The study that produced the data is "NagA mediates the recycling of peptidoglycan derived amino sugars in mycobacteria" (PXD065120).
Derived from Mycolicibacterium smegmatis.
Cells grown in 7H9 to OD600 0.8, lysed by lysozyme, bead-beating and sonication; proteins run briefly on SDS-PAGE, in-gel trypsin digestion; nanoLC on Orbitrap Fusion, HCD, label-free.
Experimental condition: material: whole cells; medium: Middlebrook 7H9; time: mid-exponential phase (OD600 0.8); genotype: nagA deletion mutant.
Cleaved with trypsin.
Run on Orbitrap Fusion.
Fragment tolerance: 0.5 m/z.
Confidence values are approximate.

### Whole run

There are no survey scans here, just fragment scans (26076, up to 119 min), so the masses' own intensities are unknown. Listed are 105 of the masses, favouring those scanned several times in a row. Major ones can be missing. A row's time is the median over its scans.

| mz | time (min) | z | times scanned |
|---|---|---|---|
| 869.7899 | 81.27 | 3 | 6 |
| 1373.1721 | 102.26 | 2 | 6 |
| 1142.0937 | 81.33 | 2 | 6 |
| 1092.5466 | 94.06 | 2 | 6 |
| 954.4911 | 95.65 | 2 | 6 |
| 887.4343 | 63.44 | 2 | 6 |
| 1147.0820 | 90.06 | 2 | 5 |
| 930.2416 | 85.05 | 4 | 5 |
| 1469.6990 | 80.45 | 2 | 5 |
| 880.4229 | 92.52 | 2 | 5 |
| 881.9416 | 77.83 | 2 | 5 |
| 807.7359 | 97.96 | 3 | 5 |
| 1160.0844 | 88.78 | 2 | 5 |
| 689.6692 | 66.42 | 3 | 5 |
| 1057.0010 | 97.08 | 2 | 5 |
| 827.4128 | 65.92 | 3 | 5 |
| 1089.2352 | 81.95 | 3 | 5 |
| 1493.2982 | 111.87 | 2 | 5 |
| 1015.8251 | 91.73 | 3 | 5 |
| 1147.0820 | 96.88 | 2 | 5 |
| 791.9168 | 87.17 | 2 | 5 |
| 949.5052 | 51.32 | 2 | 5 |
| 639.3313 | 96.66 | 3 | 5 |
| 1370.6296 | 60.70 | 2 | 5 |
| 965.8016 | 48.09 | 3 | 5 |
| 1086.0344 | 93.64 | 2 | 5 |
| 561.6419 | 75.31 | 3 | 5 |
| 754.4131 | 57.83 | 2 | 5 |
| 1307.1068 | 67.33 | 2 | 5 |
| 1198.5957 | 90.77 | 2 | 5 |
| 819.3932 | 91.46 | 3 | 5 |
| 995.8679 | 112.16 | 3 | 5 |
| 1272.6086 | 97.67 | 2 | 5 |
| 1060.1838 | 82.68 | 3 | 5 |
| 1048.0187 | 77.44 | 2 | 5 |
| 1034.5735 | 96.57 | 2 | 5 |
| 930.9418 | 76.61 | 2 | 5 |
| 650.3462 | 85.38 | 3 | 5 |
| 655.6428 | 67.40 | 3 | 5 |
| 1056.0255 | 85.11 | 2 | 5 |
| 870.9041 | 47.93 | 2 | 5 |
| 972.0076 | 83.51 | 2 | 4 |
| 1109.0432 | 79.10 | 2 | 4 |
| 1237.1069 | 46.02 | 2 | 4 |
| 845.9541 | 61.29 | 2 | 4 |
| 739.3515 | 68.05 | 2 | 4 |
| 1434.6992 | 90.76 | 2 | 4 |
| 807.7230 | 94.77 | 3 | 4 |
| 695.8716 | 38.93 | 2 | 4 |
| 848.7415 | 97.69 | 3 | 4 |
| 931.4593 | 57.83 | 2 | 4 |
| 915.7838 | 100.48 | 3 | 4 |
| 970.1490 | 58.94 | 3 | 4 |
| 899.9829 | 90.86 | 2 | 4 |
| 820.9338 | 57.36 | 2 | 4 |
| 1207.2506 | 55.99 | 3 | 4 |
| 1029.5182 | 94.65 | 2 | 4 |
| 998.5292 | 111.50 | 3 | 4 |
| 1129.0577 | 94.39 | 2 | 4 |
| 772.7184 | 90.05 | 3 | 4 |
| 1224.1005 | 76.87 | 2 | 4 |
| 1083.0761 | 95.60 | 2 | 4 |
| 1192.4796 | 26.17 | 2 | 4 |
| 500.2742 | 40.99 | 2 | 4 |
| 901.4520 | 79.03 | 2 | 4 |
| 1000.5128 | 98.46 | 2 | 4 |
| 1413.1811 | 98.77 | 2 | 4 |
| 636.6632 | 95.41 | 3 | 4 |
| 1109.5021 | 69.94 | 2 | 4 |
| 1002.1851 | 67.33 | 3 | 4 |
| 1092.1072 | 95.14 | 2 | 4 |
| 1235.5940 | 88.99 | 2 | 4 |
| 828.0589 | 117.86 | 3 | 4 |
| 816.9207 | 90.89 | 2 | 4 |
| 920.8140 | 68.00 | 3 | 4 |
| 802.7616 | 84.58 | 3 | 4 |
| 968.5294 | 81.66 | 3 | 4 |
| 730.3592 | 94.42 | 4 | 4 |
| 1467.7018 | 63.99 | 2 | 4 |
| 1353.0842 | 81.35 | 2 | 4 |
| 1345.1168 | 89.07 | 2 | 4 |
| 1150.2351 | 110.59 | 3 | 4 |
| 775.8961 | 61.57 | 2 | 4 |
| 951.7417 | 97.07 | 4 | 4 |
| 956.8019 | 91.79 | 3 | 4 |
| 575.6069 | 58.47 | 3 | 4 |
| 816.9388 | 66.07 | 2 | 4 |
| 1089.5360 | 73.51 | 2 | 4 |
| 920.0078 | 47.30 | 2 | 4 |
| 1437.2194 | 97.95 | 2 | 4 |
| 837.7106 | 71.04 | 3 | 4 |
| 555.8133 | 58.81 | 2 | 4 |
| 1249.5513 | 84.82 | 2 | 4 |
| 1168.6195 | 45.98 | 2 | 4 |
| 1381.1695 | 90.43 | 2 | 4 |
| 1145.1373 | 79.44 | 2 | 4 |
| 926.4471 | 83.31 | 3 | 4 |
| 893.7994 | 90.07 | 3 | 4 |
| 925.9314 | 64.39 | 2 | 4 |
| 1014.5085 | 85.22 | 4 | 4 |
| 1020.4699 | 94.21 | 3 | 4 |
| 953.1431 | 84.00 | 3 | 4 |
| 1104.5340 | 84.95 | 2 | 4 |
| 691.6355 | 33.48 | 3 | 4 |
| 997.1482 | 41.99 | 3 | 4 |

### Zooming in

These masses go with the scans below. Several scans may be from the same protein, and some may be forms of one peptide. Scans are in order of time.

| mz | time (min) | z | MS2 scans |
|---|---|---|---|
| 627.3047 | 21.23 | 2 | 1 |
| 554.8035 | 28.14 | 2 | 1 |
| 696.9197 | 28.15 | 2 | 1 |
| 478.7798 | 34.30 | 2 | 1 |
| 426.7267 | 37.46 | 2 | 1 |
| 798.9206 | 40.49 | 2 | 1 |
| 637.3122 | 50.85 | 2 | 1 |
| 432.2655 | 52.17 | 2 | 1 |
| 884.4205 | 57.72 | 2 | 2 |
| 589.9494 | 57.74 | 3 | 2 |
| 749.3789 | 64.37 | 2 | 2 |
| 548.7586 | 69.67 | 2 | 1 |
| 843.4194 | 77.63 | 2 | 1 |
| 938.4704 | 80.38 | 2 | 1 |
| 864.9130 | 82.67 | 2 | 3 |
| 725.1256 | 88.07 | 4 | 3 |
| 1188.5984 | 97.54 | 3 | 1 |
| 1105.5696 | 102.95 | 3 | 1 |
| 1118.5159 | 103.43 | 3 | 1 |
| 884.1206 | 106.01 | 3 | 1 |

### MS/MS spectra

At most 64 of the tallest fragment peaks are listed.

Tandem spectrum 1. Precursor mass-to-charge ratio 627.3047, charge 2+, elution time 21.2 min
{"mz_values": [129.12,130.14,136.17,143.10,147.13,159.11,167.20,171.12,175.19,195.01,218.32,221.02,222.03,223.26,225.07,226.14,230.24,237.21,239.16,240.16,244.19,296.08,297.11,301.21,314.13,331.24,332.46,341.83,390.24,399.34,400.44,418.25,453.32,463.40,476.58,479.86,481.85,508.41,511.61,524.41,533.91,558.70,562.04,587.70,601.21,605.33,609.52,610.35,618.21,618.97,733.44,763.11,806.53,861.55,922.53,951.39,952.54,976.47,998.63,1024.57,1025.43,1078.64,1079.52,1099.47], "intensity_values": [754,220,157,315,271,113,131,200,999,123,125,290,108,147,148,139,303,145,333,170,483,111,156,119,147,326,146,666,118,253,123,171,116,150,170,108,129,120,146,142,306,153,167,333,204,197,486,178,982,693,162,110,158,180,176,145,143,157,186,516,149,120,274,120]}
Ion assignments:
129.12: y1-H2O
136.17: Y immonium
147.13: y1
159.11: W immonium
218.32: y2
314.13: y3-NH3
331.24: y3
618.21: parent-H2O(2+)
733.44: y6
Proposed peptide: DIEYWTDLAK
Probability: 25%
Also possible: something else, probability 75%

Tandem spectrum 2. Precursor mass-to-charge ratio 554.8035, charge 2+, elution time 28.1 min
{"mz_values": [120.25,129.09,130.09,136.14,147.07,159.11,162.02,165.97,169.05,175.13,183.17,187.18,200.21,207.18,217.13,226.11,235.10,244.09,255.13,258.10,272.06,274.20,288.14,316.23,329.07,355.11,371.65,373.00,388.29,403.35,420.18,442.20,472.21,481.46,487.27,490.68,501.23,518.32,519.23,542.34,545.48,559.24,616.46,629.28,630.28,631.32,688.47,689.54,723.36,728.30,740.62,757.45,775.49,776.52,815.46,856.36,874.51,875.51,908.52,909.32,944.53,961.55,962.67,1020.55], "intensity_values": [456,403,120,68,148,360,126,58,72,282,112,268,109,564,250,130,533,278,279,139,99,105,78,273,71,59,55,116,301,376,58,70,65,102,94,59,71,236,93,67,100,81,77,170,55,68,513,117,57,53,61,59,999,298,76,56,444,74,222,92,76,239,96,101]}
Ion assignments:
129.09: y1-H2O
147.07: y1
207.18: a2
217.13: b2-H2O
235.10: b2
258.10: y2-NH3
316.23: b3-H2O
388.29: y7(2+)
403.35: y3
481.46: y9(2+)
501.23: y4-NH3
518.32: y4
519.23: y4+i
631.32: y5
688.47: y6
689.54: y6+i
757.45: y7-H2O
775.49: y7
776.52: y7+i
874.51: y8
875.51: y8+i
961.55: y9
962.67: y9+i
Proposed peptide: FSVSGIDKQK
Probability: 99%
Protein: Large ribosomal subunit protein uL6 (rplF, A0QSG4)

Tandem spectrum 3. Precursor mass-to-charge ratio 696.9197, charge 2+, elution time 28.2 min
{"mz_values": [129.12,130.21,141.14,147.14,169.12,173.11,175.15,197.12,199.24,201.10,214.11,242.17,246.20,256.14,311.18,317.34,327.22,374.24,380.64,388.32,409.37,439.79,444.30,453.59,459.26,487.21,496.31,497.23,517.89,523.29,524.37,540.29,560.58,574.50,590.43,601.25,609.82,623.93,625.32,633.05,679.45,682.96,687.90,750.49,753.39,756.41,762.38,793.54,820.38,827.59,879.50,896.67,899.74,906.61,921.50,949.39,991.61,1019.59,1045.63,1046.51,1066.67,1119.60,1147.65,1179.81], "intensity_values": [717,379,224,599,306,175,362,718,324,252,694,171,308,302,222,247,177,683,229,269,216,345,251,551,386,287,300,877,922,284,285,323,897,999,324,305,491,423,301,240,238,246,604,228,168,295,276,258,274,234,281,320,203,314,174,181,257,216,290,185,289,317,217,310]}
Ion assignments:
129.12: y1-H2O
147.14: y1
197.12: b2-NH3
214.11: b2
246.20: y2
311.18: b3
317.34: y3
374.24: y4
487.21: y5
497.23: b5
574.50: b12(2+)
590.43: y12(2+)
623.93: b13(2+)
625.32: b6
687.90: parent-H2O(2+)
750.49: y8-H2O
793.54: b8
879.50: y9-NH3
896.67: y9
906.61: b9
991.61: a10
1019.59: b10
1147.65: b12
1179.81: y12
Proposed peptide: GRPADKPALLGAVK
Probability: 99%
Protein: Polyketide synthase PKS13 (pks13, I7FMV0)

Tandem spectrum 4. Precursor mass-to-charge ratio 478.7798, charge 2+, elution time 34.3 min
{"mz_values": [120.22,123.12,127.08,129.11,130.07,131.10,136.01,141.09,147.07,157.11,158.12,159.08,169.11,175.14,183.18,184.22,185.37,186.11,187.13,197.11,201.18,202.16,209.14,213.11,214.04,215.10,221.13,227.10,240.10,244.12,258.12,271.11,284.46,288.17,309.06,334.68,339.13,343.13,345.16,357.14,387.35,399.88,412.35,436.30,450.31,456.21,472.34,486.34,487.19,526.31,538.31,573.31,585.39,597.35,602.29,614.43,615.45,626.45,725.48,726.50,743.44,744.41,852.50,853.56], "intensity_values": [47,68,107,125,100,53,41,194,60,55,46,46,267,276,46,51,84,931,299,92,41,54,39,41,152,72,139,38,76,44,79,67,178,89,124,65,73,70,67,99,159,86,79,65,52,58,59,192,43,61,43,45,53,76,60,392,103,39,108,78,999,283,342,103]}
Ion assignments:
157.11: y1-H2O
175.14: y1
186.11: a2
197.11: b2-NH3
214.04: b2
271.11: y2-NH3
288.17: y2
343.13: b3
387.35: y3
486.34: y4
487.19: y4+i
597.35: y5-NH3
614.43: y5
615.45: y5+i
725.48: y6-H2O
743.44: y6
744.41: y6+i
Proposed peptide: NVEQVVIR
Probability: 99%
Protein: phosphoserine phosphatase (serB, A0QRA0)

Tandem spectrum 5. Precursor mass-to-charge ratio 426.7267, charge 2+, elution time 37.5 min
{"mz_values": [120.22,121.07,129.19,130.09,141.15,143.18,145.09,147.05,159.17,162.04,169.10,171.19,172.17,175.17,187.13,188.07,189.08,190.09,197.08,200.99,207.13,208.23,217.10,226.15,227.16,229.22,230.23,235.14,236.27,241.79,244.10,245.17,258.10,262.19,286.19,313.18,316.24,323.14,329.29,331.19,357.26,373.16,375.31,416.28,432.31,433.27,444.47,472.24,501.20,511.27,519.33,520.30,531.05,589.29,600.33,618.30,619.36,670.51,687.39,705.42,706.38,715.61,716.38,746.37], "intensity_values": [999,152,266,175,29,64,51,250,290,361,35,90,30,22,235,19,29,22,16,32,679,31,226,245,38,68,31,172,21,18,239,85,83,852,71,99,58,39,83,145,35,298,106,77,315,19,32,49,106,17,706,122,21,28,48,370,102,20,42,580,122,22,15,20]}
Relative to scan 2, the neutral mass is about 256.15 Da lighter. Recurring here: scan 2's b2 and y1. Shifted by that mass: scan 2's y4 to 262.19 (y2 here), y5 to 375.31 (y3 here), y6 to 432.31 (y4 here), y7 to 519.33 (y5 here), y8 to 618.30 (y6 here).
Ion assignments:
129.19: y1-H2O
147.05: y1
207.13: a2
217.10: b2-H2O
235.14: b2
244.10: y2-H2O
262.19: y2
316.24: b3-H2O
357.26: y3-H2O
375.31: y3
432.31: y4
433.27: y4+i
519.33: y5
520.30: y5+i
600.33: y6-H2O
618.30: y6
619.36: y6+i
687.39: y7-H2O
705.42: y7
706.38: b7
Proposed peptide: FSVSGIDK
Probability: 99%
Protein: Large ribosomal subunit protein uL6 (rplF, A0QSG4)

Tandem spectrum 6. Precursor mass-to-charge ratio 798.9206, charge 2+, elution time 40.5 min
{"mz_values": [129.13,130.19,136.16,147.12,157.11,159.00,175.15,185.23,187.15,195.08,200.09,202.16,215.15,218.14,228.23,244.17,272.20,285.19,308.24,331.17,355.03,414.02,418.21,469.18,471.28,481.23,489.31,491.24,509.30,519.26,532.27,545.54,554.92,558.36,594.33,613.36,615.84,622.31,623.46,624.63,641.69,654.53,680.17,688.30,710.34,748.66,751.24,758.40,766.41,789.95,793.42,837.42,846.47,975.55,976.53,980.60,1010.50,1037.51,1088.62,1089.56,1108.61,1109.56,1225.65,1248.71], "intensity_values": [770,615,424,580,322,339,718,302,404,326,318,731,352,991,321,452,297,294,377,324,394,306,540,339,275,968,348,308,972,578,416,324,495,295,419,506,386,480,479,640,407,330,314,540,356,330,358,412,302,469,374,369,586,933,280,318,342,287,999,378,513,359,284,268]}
Ion assignments:
129.13: y1-H2O
147.12: y1
202.16: b2
218.14: y2
331.17: y3
418.21: y4
471.28: y5-H2O
489.31: y5
491.24: b5-H2O
509.30: b5
613.36: y13(2+)
622.31: b6
688.30: y8
751.24: b7
789.95: parent-H2O(2+)
846.47: y10
975.55: y11
976.53: y11+i
1037.51: b11
1088.62: y12
1089.56: y12+i
1108.61: b12
1109.56: b12+i
1225.65: y13
1248.71: b14-H2O
Proposed peptide: SNLGHLESAAGAASLAK
Probability: 99%
Protein: Polyketide synthase PKS13 (pks13, I7FMV0)

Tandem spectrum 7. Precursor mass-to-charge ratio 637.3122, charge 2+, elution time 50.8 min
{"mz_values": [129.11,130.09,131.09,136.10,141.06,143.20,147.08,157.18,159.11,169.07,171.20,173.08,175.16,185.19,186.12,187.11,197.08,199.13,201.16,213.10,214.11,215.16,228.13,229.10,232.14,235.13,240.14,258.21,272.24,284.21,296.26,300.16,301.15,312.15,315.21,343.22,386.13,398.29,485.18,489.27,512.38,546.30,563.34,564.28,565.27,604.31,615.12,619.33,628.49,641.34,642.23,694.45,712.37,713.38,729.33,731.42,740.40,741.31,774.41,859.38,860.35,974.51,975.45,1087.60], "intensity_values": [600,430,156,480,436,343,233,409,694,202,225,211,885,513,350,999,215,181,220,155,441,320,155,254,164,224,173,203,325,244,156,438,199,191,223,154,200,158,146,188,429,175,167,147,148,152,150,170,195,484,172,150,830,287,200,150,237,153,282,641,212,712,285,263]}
Ion assignments:
157.18: y1-H2O
159.11: a2
169.07: b2-H2O
175.16: y1
187.11: b2
272.24: a3
300.16: b3
312.15: y2
512.38: y4
628.49: parent-H2O(2+)
641.34: y5
642.23: y5+i
712.37: y6
713.38: y6+i
859.38: y7
860.35: y7+i
974.51: y8
975.45: y8+i
1087.60: y9
Proposed peptide: GELDFAESLHR
Probability: 99%
Protein: phosphoserine phosphatase (serB, A0QRA0)

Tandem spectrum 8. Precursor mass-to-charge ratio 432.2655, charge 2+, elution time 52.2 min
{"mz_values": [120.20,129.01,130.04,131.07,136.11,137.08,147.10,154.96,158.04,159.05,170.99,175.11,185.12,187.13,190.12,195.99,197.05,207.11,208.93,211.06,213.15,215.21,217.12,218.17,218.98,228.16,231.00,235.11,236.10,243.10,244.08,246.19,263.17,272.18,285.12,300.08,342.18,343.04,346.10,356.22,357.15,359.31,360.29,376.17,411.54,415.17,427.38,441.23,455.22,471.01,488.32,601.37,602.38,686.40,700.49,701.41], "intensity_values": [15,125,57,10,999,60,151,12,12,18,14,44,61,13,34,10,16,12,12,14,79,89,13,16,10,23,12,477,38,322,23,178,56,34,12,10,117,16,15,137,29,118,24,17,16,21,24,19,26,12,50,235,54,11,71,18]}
Ion assignments:
129.01: y1-H2O
147.10: y1
228.16: y2-H2O
235.11: a2
246.19: y2
263.17: b2
359.31: y3
360.29: y3+i
488.32: y4
601.37: y5
602.38: y5+i
700.49: y6
701.41: y6+i
Proposed peptide: YVLEIVK
Probability: 99%
Protein: Polyketide synthase PKS13 (pks13, I7FMV0)

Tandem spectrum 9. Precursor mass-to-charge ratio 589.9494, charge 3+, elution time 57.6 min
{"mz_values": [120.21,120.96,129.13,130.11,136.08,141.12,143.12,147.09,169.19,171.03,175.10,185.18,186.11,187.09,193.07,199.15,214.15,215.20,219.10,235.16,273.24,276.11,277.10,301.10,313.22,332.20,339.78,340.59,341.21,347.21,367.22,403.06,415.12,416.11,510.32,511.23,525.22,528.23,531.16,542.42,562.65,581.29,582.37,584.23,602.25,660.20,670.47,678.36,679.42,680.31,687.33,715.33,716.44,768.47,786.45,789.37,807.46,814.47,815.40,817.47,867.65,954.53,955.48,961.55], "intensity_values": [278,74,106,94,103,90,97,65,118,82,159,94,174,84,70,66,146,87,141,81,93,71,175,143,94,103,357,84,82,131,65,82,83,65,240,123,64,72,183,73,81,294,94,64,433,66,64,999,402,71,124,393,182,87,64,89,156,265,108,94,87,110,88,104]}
Ion assignments:
120.21: F immonium
136.08: Y immonium
175.10: y1
273.24: a2
276.11: y2
301.10: b2
339.78: y6(2+)
347.21: y3
510.32: y4
531.16: b4
581.29: y5
582.37: y5+i
602.25: b5
678.36: y6
679.42: y6+i
687.33: a6
715.33: b6
716.44: b6+i
807.46: y7
814.47: b7
815.40: b7+i
954.53: y8
961.55: b8
Proposed peptide: YHDDAIVFEPAYATR
Probability: 99%
Protein: Polyketide synthase PKS13 (pks13, I7FMV0)

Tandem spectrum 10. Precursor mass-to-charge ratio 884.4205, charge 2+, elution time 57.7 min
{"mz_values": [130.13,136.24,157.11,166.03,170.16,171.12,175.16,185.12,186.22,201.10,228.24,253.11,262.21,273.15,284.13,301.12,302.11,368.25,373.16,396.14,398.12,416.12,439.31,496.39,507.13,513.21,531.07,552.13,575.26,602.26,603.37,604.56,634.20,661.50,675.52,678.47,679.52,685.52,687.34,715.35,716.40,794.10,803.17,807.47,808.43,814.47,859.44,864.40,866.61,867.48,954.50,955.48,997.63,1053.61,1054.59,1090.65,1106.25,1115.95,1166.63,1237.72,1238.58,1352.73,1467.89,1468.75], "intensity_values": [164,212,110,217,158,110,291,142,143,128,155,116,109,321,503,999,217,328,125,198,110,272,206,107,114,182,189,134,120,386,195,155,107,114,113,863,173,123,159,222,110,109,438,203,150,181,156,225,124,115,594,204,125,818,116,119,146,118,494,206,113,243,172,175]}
Same neutral mass as scan 9, in a different charge state and at about the same time. Recurring here: scan 9's b4, b5, b6, b7, y1, y6, y7 and y8.
Ion assignments:
157.11: y1-H2O
175.16: y1
273.15: a2
301.12: b2
398.12: b3-H2O
416.12: b3
513.21: b4-H2O
531.07: b4
602.26: b5
603.37: b5+i
678.47: y6
679.52: y6+i
687.34: a6
715.35: b6
716.40: b6+i
803.17: y14(2+)
807.47: y7
814.47: b7
954.50: y8
955.48: y8+i
1053.61: y9
1054.59: y9+i
1090.65: b9
1166.63: y10
1237.72: y11
1238.58: y11+i
1352.73: y12
1467.89: y13
1468.75: y13+i
Proposed peptide: YHDDAIVFEPAYATR
Probability: 99%
Protein: Polyketide synthase PKS13 (pks13, I7FMV0)

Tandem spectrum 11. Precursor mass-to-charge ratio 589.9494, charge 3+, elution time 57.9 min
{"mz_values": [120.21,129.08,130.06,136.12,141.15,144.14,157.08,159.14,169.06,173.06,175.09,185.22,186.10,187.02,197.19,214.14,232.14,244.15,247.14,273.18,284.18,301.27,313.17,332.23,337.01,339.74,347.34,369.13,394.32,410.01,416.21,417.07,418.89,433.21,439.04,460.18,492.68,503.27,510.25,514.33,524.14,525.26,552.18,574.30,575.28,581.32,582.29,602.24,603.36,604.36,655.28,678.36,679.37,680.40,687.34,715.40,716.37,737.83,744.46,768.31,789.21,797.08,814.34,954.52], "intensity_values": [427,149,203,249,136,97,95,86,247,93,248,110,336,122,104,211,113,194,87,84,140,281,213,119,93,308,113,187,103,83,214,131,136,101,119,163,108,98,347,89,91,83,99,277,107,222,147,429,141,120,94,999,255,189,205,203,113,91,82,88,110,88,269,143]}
The same precursor as scan 9 and at about the same time. The peaks in common include that scan's b7, y1, y3, y4, y5, y6, y6(2+) and y8.
Ion assignments:
120.21: F immonium
136.12: Y immonium
157.08: y1-H2O
175.09: y1
273.18: a2
339.74: y6(2+)
347.34: y3
416.21: b3
510.25: y4
581.32: y5
602.24: b5
603.36: b5+i
678.36: y6
679.37: y6+i
687.34: a6
715.40: b6
716.37: b6+i
814.34: b7
954.52: y8
Proposed peptide: YHDDAIVFEPAYATR
Probability: 99%
Protein: Polyketide synthase PKS13 (pks13, I7FMV0)

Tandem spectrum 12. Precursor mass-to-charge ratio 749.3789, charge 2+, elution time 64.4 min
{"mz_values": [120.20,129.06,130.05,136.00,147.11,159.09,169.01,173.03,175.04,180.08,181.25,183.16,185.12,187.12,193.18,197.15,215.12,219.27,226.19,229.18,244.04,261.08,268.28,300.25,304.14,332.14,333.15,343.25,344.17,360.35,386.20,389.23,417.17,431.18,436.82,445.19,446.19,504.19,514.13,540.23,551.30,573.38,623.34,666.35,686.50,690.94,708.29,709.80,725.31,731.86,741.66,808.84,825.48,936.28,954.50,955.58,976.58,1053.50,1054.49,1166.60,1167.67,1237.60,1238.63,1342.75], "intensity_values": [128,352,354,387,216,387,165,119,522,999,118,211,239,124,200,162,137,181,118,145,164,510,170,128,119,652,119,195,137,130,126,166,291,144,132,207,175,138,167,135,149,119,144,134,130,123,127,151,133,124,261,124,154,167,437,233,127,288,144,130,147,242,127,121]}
Ion assignments:
129.06: y1-H2O
130.05: y1-NH3
136.00: Y immonium
147.11: y1
261.08: b2
304.14: a3
332.14: b3
389.23: y3
417.17: a4
445.19: b4
504.19: y4
825.48: y7
954.50: y8
955.58: y8+i
1053.50: y9
1054.49: y9+i
1166.60: y10
1237.60: y11
Proposed peptide: LM[+15.9949]ALVEYSADEIK
Probability: 99%
Protein: Polyketide synthase PKS13 (pks13, I7FMV0)

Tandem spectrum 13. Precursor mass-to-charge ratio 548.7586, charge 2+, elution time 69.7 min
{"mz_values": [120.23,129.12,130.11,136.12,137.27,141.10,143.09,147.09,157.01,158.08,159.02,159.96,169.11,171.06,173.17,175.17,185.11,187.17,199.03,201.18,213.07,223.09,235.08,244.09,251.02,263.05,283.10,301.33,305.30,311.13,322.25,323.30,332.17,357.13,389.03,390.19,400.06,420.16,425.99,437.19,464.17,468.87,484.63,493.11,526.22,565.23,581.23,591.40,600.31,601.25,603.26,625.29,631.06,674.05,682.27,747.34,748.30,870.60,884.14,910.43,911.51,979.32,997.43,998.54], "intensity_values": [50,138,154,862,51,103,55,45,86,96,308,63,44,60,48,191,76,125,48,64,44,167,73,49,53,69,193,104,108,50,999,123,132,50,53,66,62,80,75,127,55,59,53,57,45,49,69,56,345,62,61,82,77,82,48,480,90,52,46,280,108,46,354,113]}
Ion assignments:
120.23: F immonium
136.12: Y immonium
158.08: y1-NH3
159.02: a2
169.11: b2-H2O
175.17: y1
187.17: b2
322.25: y2 or a3
332.17: b3-H2O
420.16: y3-NH3
437.19: y3
600.31: y4
601.25: y4+i
747.34: y5
748.30: y5+i
910.43: y6
911.51: y6+i
997.43: y7
998.54: y7+i
Proposed peptide: VSYFYDFR
Probability: 99%
Protein: Polyketide synthase PKS13 (pks13, I7FMV0)

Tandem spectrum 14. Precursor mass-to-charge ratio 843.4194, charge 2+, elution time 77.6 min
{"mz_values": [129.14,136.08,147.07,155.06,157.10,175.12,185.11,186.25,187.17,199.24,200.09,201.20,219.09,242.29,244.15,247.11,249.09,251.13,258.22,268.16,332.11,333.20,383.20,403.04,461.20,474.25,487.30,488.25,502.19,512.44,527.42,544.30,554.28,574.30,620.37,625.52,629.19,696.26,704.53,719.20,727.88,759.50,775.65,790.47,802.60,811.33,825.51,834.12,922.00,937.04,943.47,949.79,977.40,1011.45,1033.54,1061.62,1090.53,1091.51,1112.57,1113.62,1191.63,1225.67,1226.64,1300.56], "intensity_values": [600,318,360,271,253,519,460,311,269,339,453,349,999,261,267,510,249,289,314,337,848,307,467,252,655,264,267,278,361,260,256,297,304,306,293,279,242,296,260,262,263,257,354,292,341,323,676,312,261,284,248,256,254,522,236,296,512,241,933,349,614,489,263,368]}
Ion assignments:
157.10: y1-H2O
175.12: y1
219.09: b2
332.11: b3
383.20: y3
461.20: b4
512.44: y4
574.30: b5
625.52: y5
696.26: y6
825.51: y7
834.12: parent-H2O(2+)
1011.45: y8
1033.54: a9
1061.62: b9
1112.57: y9
1113.62: y9+i
1225.67: y10
1226.64: y10+i
Proposed peptide: M[+15.9949]ALELTWEALEHAR
Probability: 99%
Protein: Polyketide synthase PKS13 (pks13, I7FMV0)

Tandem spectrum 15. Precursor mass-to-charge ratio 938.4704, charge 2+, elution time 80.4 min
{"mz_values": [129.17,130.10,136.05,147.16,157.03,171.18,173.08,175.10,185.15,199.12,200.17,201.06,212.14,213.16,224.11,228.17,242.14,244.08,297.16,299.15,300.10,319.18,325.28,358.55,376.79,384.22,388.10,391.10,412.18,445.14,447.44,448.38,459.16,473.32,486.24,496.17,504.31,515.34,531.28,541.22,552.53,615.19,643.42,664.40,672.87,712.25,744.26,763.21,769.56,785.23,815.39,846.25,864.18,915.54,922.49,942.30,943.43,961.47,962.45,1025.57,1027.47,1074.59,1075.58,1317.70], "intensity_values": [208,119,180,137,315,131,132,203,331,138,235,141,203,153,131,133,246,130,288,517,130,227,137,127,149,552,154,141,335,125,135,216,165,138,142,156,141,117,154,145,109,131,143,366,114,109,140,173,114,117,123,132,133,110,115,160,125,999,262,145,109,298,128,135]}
Ion assignments:
129.17: y1-H2O
147.16: y1
157.03: a2
185.15: b2
200.17: y2-H2O
224.11: b3-H2O
242.14: b3
299.15: b4
319.18: y3
384.22: a5
412.18: b5
448.38: y4
531.28: a6
541.22: b6-H2O
664.40: y6
915.54: b9
961.47: y9
962.45: y9+i
1074.59: y10
1075.58: y10+i
1317.70: y12
Proposed peptide: SPGGIFNELPTVSEETAK
Probability: 99%
Protein: Polyketide synthase PKS13 (pks13, I7FMV0)

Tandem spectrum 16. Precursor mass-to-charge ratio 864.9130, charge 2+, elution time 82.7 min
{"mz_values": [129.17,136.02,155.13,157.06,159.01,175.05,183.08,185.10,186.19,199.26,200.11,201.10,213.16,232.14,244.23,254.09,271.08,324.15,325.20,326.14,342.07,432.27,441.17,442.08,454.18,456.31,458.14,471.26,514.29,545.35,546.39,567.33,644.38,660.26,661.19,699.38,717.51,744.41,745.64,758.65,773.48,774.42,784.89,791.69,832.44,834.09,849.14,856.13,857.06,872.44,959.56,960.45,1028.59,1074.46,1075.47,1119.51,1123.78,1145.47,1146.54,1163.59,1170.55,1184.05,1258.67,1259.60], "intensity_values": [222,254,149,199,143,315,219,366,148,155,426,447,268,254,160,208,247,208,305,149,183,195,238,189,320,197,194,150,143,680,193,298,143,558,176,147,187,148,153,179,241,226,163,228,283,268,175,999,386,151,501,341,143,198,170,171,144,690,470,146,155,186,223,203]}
Ion assignments:
157.06: y1-H2O
159.01: W immonium
175.05: y1
183.08: b2-NH3
200.11: b2
232.14: y2
254.09: b3-NH3
271.08: b3
324.15: b4-H2O
325.20: b4-NH3
342.07: b4
441.17: y4-NH3
454.18: b5-NH3
458.14: y4
471.26: b5
545.35: y5
546.39: y5+i
567.33: b6-NH3
660.26: y6
661.19: y6+i
773.48: y7
856.13: parent-H2O(2+)
959.56: y8
960.45: y8+i
1074.46: y9
1075.47: y9+i
1145.47: y10
1146.54: y10+i
1258.67: y11
1259.60: y11+i
Proposed peptide: QAAAELADWIDSPEGR
Probability: 99%
Protein: Polyketide synthase PKS13 (pks13, I7FMV0)

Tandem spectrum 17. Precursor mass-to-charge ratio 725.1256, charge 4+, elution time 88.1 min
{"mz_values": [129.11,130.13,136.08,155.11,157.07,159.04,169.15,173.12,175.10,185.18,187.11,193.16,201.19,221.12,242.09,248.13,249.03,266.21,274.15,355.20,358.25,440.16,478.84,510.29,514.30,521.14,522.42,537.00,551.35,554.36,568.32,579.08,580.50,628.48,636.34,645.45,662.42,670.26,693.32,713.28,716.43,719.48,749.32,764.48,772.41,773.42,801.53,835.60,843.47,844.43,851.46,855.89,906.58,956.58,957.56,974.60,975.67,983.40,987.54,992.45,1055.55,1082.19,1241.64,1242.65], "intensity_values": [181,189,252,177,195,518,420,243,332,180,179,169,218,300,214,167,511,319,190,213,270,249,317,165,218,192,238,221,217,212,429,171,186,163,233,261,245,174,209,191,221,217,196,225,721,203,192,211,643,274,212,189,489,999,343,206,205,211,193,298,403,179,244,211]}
Ion assignments:
157.07: y1-H2O or y2(2+)
159.04: W immonium
175.10: y1
221.12: y3(2+)
248.13: b2-H2O
266.21: b2
358.25: y6(2+)
440.16: y3
478.84: y9(2+)
568.32: y5
636.34: y18(3+) or b13-H2O(2+)
645.45: b13(2+) or b6-NH3
662.42: b6
693.32: b14-H2O(2+) or y20(3+)
719.48: y13(2+)
749.32: b7
772.41: y7
773.42: y7+i
843.47: y8
844.43: y8+i
956.58: y9
957.56: y9+i
992.45: b10
1055.55: y10
1241.64: y11
1242.65: y11+i
Proposed peptide: QHPSVLSADGPVTNGPVWVLAGFGAQHR
Probability: 99%
Protein: Polyketide synthase PKS13 (pks13, I7FMV0)

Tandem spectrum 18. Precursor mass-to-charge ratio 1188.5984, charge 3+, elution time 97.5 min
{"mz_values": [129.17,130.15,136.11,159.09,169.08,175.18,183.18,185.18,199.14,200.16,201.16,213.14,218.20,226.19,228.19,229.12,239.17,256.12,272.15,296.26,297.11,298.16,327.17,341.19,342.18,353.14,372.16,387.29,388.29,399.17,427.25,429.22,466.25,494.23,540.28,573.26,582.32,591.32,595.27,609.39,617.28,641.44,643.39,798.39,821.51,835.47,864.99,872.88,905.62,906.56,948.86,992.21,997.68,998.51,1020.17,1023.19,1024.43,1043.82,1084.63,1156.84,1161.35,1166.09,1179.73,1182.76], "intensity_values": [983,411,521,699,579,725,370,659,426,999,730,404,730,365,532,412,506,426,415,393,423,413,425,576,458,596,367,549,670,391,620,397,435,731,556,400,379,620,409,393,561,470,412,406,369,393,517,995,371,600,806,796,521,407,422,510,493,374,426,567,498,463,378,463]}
Ion assignments:
136.11: Y immonium
159.09: W immonium
218.20: y2
226.19: b2
228.19: b5(2+)
341.19: b3
494.23: y4
591.32: y5
617.28: b12(2+)
835.47: y7
1166.09: y21(2+)
1182.76: parent-H2O(3+)
Proposed peptide: KPDGGWGSFVSDLEVVHIGGEHIQAIDEPYIAK
Probability: 90%
Protein: Polyketide synthase PKS13 (pks13, I7FMV0)

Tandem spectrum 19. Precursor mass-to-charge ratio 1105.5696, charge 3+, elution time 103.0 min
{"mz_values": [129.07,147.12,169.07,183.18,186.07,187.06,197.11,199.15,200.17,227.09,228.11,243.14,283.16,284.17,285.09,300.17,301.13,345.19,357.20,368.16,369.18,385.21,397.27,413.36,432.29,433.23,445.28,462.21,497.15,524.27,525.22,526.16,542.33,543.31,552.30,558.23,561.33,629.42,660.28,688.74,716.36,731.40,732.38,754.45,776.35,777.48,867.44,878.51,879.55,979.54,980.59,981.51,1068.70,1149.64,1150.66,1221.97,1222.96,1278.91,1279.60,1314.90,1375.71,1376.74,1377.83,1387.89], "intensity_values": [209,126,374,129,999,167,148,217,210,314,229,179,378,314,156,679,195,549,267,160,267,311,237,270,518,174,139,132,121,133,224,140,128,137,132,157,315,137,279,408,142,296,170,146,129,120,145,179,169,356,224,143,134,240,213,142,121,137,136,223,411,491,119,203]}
Ion assignments:
129.07: y1-H2O
147.12: y1
169.07: b2-NH3
186.07: b2
283.16: b3-NH3
300.17: b3
345.19: y3
385.21: a4
413.36: b4
432.29: y4
433.23: y4+i
524.27: b5-H2O
525.22: b5-NH3
542.33: b5
543.31: y5-H2O
561.33: y5
660.28: y6
731.40: y7
732.38: y7+i
878.51: y8
979.54: y9
980.59: y9+i
1149.64: y11
1150.66: y11+i
1221.97: y23(2+)
1375.71: y13
Proposed peptide: GQNLEFALGYSHPVLIEAPEGITFAVESPTK
Probability: 99%
Protein: Large ribosomal subunit protein uL6 (rplF, A0QSG4)

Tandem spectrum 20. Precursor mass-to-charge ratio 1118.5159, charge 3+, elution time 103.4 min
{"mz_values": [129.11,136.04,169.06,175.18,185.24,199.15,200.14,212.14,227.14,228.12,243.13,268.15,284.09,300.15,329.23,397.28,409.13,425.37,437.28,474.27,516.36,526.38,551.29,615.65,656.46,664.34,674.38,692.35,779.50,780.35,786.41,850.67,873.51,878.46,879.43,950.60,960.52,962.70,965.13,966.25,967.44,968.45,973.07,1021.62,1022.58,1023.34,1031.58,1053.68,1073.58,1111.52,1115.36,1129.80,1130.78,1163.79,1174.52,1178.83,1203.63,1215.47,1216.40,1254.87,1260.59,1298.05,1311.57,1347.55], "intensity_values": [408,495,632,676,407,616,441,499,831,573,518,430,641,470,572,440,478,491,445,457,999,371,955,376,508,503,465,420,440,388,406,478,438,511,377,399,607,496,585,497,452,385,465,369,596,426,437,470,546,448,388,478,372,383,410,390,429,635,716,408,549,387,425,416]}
Ion assignments:
136.04: Y immonium
175.18: y1
425.37: b8(2+)
692.35: y5
950.60: b9
1311.57: y10
Proposed peptide: HPTIESLATVIIEGEPEPEPYDEDEDWSR
Probability: 90%
Protein: Polyketide synthase PKS13 (pks13, I7FMV0)

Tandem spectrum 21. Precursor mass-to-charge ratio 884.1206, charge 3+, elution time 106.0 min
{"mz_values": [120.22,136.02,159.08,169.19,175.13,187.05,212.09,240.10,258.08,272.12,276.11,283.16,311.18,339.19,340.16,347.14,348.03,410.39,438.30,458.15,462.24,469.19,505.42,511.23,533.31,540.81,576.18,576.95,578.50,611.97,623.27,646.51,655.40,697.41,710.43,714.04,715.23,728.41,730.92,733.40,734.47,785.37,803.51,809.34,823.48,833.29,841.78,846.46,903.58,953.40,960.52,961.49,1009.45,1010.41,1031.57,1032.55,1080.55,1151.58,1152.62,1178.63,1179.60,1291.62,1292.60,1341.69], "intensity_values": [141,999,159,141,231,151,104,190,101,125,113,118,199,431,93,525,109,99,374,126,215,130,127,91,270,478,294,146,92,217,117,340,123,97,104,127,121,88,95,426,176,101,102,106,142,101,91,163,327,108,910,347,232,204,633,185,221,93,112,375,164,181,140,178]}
Ion assignments:
120.22: F immonium
136.02: Y immonium
169.19: b2
175.13: y1
212.09: a3
240.10: b3
276.11: y2
311.18: a4
339.19: b4
347.14: y3
438.30: b5
462.24: y4
533.31: y5
540.81: b12(2+)
611.97: b14(2+)
623.27: b7
646.51: y6 or b15-H2O(2+)
655.40: b15(2+)
710.43: b8
733.40: y7
734.47: y7+i
823.48: b9
846.46: y8
903.58: y9
960.52: y10
961.49: y10+i
1009.45: b11
1031.57: y11
1032.55: y11+i
1080.55: b12
1151.58: b13
1152.62: b25(2+)
1178.63: y12
1179.60: y12+i
1341.69: y13
Proposed peptide: PAAVVGQSLGEAAASYFAGGLSLADATR
Probability: 99%
Protein: Polyketide synthase PKS13 (pks13, I7FMV0)

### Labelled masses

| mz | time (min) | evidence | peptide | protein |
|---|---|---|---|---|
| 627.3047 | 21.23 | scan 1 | DIEYWTDLAK (only a guess) | - |
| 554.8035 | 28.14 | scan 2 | FSVSGIDKQK | rplF |
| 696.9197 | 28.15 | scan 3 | GRPADKPALLGAVK | pks13 |
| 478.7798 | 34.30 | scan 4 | NVEQVVIR | serB |
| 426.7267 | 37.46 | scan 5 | FSVSGIDK | rplF |
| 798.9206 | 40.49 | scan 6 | SNLGHLESAAGAASLAK | pks13 |
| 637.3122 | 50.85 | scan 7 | GELDFAESLHR | serB |
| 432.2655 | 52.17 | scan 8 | YVLEIVK | pks13 |
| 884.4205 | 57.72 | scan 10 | YHDDAIVFEPAYATR | pks13 |
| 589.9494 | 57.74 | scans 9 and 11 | YHDDAIVFEPAYATR | pks13 |
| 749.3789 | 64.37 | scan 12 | LM[+15.9949]ALVEYSADEIK | pks13 |
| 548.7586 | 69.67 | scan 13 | VSYFYDFR | pks13 |
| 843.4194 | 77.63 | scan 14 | M[+15.9949]ALELTWEALEHAR | pks13 |
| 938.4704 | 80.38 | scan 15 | SPGGIFNELPTVSEETAK | pks13 |
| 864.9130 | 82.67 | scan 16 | QAAAELADWIDSPEGR | pks13 |
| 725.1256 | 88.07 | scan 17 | QHPSVLSADGPVTNGPVWVLAGFGAQHR | pks13 |
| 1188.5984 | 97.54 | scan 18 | KPDGGWGSFVSDLEVVHIGGEHIQAIDEPYIAK | pks13 |
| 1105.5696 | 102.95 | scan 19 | GQNLEFALGYSHPVLIEAPEGITFAVESPTK | rplF |
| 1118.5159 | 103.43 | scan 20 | HPTIESLATVIIEGEPEPEPYDEDEDWSR | pks13 |
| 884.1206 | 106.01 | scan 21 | PAAVVGQSLGEAAASYFAGGLSLADATR | pks13 |

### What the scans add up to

- Scans 2, 5 and 19: 3 peptides of Large ribosomal subunit protein uL6 (rplF, A0QSG4). These scans cover residues 101-141 of its 179 residues.
- Scans 3, 6, 8, 9, 10, 11, 12, 13, 14, 15, 16, 17, 18, 20 and 21: 13 peptides of Polyketide synthase PKS13 (pks13, I7FMV0). These scans cover residues 89-117, 212-225, 275-282, 450-480, 654-669, 712-739, 816-843, 866-878, 1503-1520, 1721-1727 and 1771-1818 of its 1841 residues.
- Scans 4 and 7: 2 peptides of phosphoserine phosphatase (serB, A0QRA0). These scans cover residues 39-46 and 223-233 of its 413 residues.